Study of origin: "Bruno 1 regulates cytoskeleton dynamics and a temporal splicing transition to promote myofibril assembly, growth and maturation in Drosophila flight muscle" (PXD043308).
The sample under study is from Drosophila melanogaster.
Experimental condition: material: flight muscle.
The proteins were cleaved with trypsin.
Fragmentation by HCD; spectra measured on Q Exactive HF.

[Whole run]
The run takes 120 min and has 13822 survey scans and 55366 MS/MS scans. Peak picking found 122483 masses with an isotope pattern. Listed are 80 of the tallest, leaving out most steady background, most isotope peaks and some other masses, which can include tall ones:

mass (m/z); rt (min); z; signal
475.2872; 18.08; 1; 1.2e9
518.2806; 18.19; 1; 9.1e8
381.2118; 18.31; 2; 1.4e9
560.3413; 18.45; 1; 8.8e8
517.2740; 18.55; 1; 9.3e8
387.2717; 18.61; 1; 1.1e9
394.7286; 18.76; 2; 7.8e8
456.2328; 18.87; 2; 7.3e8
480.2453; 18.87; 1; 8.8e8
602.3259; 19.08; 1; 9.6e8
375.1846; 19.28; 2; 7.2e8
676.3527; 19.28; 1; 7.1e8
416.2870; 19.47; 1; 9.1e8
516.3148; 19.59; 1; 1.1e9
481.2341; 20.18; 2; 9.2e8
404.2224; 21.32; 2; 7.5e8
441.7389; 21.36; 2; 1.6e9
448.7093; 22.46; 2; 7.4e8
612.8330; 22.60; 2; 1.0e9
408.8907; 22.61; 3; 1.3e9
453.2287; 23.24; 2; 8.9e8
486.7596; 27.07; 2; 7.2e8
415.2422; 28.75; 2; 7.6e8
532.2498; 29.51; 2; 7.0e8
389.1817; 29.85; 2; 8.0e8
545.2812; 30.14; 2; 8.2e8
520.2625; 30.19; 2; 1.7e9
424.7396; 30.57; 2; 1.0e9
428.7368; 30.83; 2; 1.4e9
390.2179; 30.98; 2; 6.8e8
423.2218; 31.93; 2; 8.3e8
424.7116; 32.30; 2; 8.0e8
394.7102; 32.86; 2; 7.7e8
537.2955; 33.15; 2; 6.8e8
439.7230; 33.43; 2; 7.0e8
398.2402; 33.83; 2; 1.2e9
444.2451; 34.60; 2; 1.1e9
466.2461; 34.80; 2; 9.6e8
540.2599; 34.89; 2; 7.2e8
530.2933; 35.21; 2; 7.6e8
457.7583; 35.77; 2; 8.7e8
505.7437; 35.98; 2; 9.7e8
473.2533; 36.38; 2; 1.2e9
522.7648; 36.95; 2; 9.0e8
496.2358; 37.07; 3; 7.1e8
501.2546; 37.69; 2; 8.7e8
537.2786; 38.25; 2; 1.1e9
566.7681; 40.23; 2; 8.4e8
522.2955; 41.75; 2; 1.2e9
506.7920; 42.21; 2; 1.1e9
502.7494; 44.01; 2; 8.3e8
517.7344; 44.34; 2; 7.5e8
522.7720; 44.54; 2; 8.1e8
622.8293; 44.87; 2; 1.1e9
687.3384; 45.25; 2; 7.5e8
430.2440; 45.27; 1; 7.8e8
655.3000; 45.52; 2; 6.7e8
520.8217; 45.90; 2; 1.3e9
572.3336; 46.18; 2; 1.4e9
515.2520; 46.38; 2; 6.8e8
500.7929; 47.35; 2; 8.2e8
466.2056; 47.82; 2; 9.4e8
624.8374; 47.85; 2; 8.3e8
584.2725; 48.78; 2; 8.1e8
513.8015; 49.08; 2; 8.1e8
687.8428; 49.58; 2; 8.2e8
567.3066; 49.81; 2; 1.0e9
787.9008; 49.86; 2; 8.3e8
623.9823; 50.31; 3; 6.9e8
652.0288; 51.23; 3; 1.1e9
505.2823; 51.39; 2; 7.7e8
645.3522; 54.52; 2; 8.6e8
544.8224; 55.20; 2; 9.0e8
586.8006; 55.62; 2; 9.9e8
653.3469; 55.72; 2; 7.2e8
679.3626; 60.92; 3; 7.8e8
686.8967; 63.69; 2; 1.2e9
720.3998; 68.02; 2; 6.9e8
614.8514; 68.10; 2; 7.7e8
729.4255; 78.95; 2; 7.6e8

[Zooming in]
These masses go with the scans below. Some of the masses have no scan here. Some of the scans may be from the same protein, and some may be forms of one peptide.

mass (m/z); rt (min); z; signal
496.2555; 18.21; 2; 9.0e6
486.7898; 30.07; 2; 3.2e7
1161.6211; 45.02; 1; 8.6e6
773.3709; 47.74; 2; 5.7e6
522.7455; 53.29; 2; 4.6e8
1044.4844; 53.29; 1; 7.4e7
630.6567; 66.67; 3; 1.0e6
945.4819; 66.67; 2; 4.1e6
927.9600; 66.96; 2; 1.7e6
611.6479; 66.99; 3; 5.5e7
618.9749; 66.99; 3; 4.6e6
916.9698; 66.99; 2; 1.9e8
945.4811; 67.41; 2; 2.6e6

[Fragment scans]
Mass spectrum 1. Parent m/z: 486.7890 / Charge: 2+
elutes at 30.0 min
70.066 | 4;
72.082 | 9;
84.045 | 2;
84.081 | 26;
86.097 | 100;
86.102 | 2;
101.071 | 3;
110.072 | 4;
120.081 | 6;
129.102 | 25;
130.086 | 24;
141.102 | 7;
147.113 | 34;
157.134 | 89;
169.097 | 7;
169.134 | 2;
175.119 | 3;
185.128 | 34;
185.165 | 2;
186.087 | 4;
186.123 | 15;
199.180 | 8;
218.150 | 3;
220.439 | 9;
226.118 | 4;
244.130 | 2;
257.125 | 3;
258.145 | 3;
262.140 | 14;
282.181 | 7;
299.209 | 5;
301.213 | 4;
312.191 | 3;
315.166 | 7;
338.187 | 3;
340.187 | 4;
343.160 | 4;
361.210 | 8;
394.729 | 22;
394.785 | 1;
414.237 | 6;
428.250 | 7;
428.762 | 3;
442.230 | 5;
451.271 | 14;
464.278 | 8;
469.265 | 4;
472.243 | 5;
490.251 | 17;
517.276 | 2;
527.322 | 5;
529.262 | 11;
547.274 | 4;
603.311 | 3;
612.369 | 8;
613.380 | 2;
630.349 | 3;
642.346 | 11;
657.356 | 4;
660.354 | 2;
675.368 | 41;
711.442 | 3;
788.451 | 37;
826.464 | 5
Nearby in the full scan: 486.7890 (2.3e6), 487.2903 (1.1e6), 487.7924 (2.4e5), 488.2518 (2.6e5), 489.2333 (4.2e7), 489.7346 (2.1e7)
Rank 1: ALIK[Carbamidomethyl]EVDK
Conf.: 70%
Ion assignments:
147.113,y1
262.140,y2
361.210,y3
490.251,y4
675.368,y5
338.187,y5^2
788.451,y6
394.729,y6^2
451.271,y7^2
185.128,b2
612.369,b5
711.442,b6
826.464,b7
129.102,y1-H2O
130.086,y1-NH3
244.130,y2-H2O
472.243,y4-H2O
657.356,y5-H2O
157.134,a2
299.209,internal IK[Carbamidomethyl]
315.166,internal K[Carbamidomethyl]E
414.237,internal K[Carbamidomethyl]EV
428.250,internal IK[Carbamidomethyl]E
527.322,internal IK[Carbamidomethyl]EV
529.262,internal K[Carbamidomethyl]EVD
72.082,V immonium
84.045,E-H2O immonium
84.081,K-NH3 immonium
86.097,L/I immonium

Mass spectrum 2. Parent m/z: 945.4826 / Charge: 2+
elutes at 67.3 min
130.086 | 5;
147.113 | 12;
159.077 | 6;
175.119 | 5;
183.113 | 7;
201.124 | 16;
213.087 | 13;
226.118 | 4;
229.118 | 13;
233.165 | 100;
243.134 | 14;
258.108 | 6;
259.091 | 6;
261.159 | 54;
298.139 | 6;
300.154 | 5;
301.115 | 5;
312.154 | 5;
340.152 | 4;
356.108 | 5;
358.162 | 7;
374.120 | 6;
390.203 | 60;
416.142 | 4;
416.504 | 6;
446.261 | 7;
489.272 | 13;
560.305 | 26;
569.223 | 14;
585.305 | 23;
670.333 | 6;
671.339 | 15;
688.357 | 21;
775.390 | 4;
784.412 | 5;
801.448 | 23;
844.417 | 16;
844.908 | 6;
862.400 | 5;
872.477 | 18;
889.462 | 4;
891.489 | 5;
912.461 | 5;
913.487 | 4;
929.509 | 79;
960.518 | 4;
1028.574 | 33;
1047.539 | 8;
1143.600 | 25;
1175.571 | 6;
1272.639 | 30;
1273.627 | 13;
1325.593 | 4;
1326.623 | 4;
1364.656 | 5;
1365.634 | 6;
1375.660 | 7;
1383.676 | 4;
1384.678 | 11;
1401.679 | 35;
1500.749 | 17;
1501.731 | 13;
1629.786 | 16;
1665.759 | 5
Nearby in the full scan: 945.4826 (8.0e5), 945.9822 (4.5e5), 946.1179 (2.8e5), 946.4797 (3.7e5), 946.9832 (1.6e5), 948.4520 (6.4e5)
Rank 1: FIEVEEDVGALQNE[Carbamidomethyl]LK
Conf.: 75%
Ion assignments:
147.113,y1
446.261,y3
560.305,y4
688.357,y5
801.448,y6
872.477,y7
929.509,y8
1028.574,y9
1143.600,y10
1272.639,y11
1401.679,y12
1500.749,y13
1629.786,y14
261.159,b2
390.203,b3
489.272,b4
130.086,y1-NH3
671.339,y5-NH3
784.412,y6-NH3
1383.676,y12-H2O
1384.678,y12-NH3
233.165,a2
201.124,internal EV-CO
229.118,internal EV
243.134,internal IE
259.091,internal EE
300.154,internal E[Carbamidomethyl]L
301.115,internal NE[Carbamidomethyl]
340.152,internal EVE-H2O
356.108,internal EED-H2O
358.162,internal EVE
374.120,internal EED

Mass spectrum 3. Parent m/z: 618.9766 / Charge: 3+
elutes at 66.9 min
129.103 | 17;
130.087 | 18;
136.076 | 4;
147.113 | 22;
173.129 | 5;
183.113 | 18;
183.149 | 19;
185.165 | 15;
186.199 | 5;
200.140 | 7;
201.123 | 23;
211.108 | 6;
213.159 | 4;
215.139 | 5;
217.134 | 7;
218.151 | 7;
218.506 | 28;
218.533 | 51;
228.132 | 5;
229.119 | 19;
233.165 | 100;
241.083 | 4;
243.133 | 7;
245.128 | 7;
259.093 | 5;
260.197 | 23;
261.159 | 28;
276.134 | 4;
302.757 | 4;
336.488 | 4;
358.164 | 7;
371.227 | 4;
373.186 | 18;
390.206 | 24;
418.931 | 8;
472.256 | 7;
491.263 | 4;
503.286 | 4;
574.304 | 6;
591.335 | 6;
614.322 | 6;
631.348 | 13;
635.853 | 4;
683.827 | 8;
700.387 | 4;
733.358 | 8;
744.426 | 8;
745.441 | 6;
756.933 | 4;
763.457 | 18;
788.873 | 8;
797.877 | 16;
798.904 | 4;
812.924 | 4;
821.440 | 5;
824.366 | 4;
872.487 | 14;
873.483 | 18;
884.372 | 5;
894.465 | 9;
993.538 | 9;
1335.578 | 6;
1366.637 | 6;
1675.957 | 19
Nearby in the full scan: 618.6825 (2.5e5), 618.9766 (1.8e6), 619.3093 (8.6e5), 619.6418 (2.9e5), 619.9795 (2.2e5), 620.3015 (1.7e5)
Rank 1: FIEVEEDVGALQNELK with a sodium ion in place of a proton (+21.982 Da); the site is not settled
Conf.: 90%
Ion assignments:
147.113,y1
260.197,y2
503.286,y4
631.348,y5
744.426,y6
872.487,y8
1366.637,y12
683.827,y12^2
733.358,y13^2
797.877,y14^2
261.159,b2
390.206,b3
884.372,b7
129.103,y1-H2O
130.087,y1-NH3
371.227,y3-H2O
614.322,y5-NH3
788.873,y14-H2O^2
233.165,a2
201.123,internal EV-CO
211.108,internal EV-H2O
215.139,internal IE-CO
228.132,internal VGA
229.119,internal EV
243.133,internal IE

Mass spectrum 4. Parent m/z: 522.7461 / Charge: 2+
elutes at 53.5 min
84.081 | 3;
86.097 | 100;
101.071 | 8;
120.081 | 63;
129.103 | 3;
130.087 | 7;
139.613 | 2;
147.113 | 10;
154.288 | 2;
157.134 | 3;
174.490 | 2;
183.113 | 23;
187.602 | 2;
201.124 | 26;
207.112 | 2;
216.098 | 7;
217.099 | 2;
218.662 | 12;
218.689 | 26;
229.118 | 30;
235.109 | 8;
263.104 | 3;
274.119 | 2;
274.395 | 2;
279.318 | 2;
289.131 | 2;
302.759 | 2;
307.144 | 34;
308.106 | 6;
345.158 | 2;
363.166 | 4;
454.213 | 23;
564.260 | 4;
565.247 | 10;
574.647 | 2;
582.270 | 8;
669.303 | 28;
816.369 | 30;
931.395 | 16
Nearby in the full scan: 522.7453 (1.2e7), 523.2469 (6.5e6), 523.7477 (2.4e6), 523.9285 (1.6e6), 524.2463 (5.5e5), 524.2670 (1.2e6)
Rank 1: LDFSQFC[Carbamidomethyl]K
Conf.: 99%
Ion assignments:
147.113,y1
307.144,y2
454.213,y3
582.270,y4
669.303,y5
816.369,y6
931.395,y7
229.118,b2
129.103,y1-H2O
130.087,y1-NH3
289.131,y2-H2O
564.260,y4-H2O
565.247,y4-NH3
201.124,a2
207.112,internal FS-CO
216.098,internal SQ
217.099,internal FS-H2O
235.109,internal FS
263.104,internal DF
308.106,internal FC[Carbamidomethyl]
345.158,internal FSQ-H2O
363.166,internal FSQ
84.081,K-NH3 immonium
86.097,L/I immonium
101.071,Q immonium
120.081,F immonium

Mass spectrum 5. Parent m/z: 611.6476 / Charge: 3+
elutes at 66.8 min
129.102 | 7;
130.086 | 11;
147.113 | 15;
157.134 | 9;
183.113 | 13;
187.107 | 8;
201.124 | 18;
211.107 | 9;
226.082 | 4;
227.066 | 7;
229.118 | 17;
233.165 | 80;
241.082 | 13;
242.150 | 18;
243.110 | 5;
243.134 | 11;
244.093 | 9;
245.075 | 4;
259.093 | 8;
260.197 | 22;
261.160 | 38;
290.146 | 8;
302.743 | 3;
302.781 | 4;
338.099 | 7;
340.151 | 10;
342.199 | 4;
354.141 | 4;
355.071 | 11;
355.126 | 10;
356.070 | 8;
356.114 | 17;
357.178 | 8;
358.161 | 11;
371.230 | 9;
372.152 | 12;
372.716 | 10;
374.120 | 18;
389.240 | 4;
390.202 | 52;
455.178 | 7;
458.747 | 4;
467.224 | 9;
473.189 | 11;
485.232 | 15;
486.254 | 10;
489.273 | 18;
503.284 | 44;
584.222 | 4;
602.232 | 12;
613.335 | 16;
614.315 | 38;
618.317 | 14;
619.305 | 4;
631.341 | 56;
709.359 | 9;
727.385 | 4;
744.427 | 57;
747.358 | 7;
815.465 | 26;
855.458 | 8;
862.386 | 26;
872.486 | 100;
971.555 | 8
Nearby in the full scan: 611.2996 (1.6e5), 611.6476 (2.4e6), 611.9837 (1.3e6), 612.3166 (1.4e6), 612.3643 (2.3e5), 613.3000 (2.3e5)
Compared with scan 3, this peptide measures about 21.99 Da lighter. Recurring here: that scan's b2, b3, y1, y2, y4, y5, y6 and y8. Shifted by that mass: that scan's b7 to 862.386.
Rank 1: FIEVEEDVGALQNELK
Conf.: 99%
Ion assignments:
147.113,y1
260.197,y2
389.240,y3
503.284,y4
631.341,y5
744.427,y6
372.716,y6^2
815.465,y7
872.486,y8
971.555,y9
261.160,b2
390.202,b3
489.273,b4
618.317,b5
747.358,b6
862.386,b7
129.102,y1-H2O
130.086,y1-NH3
371.230,y3-H2O
486.254,y4-NH3
613.335,y5-H2O
614.315,y5-NH3
855.458,y8-NH3
233.165,a2
201.124,internal EV-CO
211.107,internal EV-H2O
226.082,internal NE-H2O
227.066,internal ED-H2O
229.118,internal EV
241.082,internal EE-H2O
242.150,internal LQ
243.110,internal QN
243.134,internal IE
244.093,internal NE
245.075,internal ED
259.093,internal EE
340.151,internal EVE-H2O
354.141,internal QNE-H2O
357.178,internal NEL
358.161,internal EVE
372.152,internal QNE
374.120,internal EED
473.189,internal VEED

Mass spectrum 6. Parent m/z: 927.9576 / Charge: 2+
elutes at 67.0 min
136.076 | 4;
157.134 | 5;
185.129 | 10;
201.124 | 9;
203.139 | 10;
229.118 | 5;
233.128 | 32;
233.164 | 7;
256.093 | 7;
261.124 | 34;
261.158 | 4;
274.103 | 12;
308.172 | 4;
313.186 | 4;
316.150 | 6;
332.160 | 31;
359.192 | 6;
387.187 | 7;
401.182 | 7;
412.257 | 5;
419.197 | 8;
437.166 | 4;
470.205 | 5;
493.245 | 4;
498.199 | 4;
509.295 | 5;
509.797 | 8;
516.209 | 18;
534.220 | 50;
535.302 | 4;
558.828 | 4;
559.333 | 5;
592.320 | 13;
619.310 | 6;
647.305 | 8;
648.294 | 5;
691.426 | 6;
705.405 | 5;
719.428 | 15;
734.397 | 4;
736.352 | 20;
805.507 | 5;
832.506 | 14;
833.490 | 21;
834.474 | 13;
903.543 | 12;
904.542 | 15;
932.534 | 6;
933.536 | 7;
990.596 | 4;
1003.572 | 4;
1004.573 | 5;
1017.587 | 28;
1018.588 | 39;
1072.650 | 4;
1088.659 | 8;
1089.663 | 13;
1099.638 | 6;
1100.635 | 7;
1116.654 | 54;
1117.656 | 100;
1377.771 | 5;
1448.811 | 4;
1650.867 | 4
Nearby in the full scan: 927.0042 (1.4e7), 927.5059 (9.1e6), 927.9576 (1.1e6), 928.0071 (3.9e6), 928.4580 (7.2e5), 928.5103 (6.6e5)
Rank 1: unidentified

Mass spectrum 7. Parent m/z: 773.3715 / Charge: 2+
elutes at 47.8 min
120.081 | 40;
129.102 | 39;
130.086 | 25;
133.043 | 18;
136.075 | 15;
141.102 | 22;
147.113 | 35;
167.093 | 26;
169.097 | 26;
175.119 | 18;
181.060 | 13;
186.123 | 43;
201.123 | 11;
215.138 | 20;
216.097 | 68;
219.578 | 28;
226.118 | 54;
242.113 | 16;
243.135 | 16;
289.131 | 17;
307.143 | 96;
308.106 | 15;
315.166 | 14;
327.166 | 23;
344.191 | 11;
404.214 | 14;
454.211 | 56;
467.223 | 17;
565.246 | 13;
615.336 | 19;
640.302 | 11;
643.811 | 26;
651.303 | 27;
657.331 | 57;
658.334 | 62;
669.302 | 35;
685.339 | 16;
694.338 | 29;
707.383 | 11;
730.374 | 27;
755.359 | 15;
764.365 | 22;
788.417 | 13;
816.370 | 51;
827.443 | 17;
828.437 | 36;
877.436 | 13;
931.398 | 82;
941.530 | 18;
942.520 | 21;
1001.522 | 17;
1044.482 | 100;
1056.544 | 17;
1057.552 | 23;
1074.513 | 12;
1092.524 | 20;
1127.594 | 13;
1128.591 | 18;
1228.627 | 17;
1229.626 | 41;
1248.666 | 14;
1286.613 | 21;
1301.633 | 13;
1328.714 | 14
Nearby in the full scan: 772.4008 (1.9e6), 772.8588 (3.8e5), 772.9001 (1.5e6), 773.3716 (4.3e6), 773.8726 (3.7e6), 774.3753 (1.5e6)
Compared with scan 4, the neutral mass is about 501.25 Da heavier. Recurring here: that scan's y1, y2, y3, y5, y6 and y7. Shifted by that mass: scan 4's b2 to 730.374 (b7 here).
Rank 1: GTTGK[Carbamidomethyl]LDFSQFC[Carbamidomethyl]K
Conf.: 75%
Ion assignments:
147.113,y1
307.143,y2
454.211,y3
669.302,y5
816.370,y6
931.398,y7
1044.482,y8
1286.613,y10
643.811,y10^2
694.338,y11^2
730.374,b7
877.436,b8
1092.524,b10
129.102,y1-H2O
130.086,y1-NH3
289.131,y2-H2O
565.246,y4-NH3
242.113,b3-H2O
1074.513,b10-H2O
764.365,precursor-H2O^2
216.097,internal SQ
308.106,internal FC[Carbamidomethyl]
344.191,internal TGK[Carbamidomethyl]
120.081,F immonium
133.043,C(cam) immonium

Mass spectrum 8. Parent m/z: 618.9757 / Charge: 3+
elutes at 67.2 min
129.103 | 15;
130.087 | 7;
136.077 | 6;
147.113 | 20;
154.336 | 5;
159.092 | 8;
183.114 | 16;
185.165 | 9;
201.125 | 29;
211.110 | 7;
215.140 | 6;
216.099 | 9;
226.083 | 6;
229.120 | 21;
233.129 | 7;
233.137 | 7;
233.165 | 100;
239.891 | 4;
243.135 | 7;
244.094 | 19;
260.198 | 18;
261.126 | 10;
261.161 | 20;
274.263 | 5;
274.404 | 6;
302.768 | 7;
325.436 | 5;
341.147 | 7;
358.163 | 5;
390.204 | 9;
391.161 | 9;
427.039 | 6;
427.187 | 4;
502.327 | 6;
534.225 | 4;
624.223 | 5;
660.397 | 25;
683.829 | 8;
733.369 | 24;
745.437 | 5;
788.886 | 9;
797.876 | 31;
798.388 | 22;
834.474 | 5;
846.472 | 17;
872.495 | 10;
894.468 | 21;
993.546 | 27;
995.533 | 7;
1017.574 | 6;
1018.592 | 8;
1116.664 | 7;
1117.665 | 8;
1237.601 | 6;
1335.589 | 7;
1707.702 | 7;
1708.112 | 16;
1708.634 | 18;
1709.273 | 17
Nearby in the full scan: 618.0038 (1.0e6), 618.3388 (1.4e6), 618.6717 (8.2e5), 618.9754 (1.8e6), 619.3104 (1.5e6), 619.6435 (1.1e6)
The same precursor as scan 3 and at about the same time. A modification may sit on another residue here, which would move the fragments between the two sites. The peaks in common include scan 3's b2, b3, y1, y2, y12^2, y13^2 and y14^2.
Rank 1: FIEVEEDVGALQNELK, carrying a sodium ion in place of a proton (+21.982 Da) at an undetermined site
Conf.: 90%
Ion assignments:
147.113,y1
260.198,y2
894.468,y8
993.546,y9
1237.601,y11
683.829,y12^2
733.369,y13^2
797.876,y14^2
261.161,b2
390.204,b3
129.103,y1-H2O
130.087,y1-NH3
788.886,y14-H2O^2
233.165,a2
201.125,internal EV-CO
211.110,internal EV-H2O
215.140,internal IE-CO
229.120,internal EV
243.135,internal IE
358.163,internal EVE

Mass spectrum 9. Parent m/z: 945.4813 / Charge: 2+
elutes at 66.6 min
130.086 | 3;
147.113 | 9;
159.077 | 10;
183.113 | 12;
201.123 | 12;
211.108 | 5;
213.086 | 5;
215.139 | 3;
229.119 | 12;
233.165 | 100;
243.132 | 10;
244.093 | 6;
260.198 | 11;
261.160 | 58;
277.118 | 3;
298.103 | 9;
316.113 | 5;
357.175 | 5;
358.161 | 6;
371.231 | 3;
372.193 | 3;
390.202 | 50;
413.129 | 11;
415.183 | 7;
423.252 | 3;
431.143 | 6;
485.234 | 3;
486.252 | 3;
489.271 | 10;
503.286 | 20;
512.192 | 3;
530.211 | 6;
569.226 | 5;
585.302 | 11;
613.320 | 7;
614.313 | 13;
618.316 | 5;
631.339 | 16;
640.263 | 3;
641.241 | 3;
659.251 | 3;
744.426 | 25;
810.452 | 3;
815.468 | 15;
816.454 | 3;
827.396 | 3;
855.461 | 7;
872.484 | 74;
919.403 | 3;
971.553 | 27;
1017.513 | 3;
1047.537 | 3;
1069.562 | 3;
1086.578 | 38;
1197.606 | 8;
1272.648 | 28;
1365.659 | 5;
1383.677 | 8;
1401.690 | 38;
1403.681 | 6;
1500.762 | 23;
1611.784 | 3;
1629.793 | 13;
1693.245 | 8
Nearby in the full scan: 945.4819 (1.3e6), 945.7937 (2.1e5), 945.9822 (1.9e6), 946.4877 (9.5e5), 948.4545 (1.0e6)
Relative to scan 5, this peptide measures about 57.03 Da heavier. Shared peaks include that scan's y1, y2, y4, y5, y6, y7, y8 and y9. Shifted by that mass: that scan's b7 to 919.403.
Rank 1: FIEVEE[Carbamidomethyl]DVGALQNELK
Conf.: 90%
Ion assignments:
147.113,y1
260.198,y2
503.286,y4
631.339,y5
744.426,y6
815.468,y7
872.484,y8
971.553,y9
1086.578,y10
1272.648,y11
1401.690,y12
1500.762,y13
1629.793,y14
261.160,b2
390.202,b3
489.271,b4
618.316,b5
919.403,b7
130.086,y1-NH3
371.231,y3-H2O
486.252,y4-NH3
614.313,y5-NH3
855.461,y8-NH3
1069.562,y10-NH3
1383.677,y12-H2O
1611.784,y14-H2O
372.193,b3-H2O
233.165,a2
201.123,internal EV-CO
211.108,internal EV-H2O
215.139,internal IE-CO
229.119,internal EV
243.132,internal IE
244.093,internal NE
298.103,internal EE[Carbamidomethyl]-H2O
316.113,internal EE[Carbamidomethyl]
357.175,internal NEL
358.161,internal EVE
413.129,internal EE[Carbamidomethyl]D-H2O
415.183,internal VEE[Carbamidomethyl]
431.143,internal EE[Carbamidomethyl]D
485.234,internal LQNE
530.211,internal VEE[Carbamidomethyl]D

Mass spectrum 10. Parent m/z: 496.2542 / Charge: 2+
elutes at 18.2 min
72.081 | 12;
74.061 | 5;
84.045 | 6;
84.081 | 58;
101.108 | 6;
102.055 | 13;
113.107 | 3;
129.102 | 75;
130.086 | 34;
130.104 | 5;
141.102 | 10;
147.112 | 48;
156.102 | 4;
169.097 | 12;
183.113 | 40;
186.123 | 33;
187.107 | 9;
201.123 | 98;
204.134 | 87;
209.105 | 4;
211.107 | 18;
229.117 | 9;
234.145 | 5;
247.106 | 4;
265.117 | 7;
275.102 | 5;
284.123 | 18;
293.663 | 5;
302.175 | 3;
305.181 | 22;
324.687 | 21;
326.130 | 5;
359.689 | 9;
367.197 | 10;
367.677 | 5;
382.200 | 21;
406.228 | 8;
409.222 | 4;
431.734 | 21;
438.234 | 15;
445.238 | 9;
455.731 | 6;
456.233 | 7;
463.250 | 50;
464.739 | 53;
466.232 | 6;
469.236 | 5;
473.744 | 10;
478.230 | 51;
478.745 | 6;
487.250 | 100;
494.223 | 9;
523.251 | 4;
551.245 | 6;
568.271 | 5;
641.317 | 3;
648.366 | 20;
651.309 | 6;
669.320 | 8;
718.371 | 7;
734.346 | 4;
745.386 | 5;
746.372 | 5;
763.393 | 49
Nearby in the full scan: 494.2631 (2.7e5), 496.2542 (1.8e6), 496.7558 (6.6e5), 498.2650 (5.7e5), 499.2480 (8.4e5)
Rank 1: EVDK[Carbamidomethyl]GTTGK
Conf.: 75%
Ion assignments:
147.112,y1
204.134,y2
305.181,y3
406.228,y4
463.250,y5
648.366,y6
324.687,y6^2
763.393,y7
382.200,y7^2
431.734,y8^2
229.117,b2
129.102,y1-H2O
130.086,y1-NH3
186.123,y2-H2O
187.107,y2-NH3
445.238,y5-H2O
745.386,y7-H2O
746.372,y7-NH3
211.107,b2-H2O
326.130,b3-H2O
568.271,b5-H2O
669.320,b6-H2O
102.055,a1
201.123,a2
487.250,precursor-H2O^2
72.081,V immonium
74.061,T immonium
84.045,E-H2O immonium
84.081,K-NH3 immonium
101.108,K immonium
130.104,y1-H2O isotope

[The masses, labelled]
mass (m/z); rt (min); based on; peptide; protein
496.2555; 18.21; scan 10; EVDK[Carbamidomethyl]GTTGK (uncertain); TpnC4, if the peptide is right
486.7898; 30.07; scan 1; ALIK[Carbamidomethyl]EVDK (uncertain); TpnC4, if the peptide is right
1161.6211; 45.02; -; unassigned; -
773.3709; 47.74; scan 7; GTTGK[Carbamidomethyl]LDFSQFC[Carbamidomethyl]K (uncertain); TpnC4, if the peptide is right
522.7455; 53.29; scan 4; LDFSQFC[Carbamidomethyl]K; TpnC4
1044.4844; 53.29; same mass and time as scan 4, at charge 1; LDFSQFC[Carbamidomethyl]K; TpnC4
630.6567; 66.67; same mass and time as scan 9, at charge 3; FIEVEE[Carbamidomethyl]DVGALQNELK; TpnC4
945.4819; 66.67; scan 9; FIEVEE[Carbamidomethyl]DVGALQNELK; TpnC4
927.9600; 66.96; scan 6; unassigned; -
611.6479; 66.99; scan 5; FIEVEEDVGALQNELK; TpnC4
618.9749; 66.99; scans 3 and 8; FIEVEEDVGALQNELK with a sodium ion in place of a proton (+21.982 Da); the site is not settled; TpnC4
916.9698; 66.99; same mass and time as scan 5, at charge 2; FIEVEEDVGALQNELK; TpnC4
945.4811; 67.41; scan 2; FIEVEEDVGALQNE[Carbamidomethyl]LK (uncertain); TpnC4, if the peptide is right

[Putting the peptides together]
- Scans 3, 4, 5, 8 and 9: 2 peptides of RH03361p (TpnC4, Q8SZM6). These scans cover residues 65-72 and 77-92 of its 153 residues. Scans 1, 2, 7 and 10 may belong here too.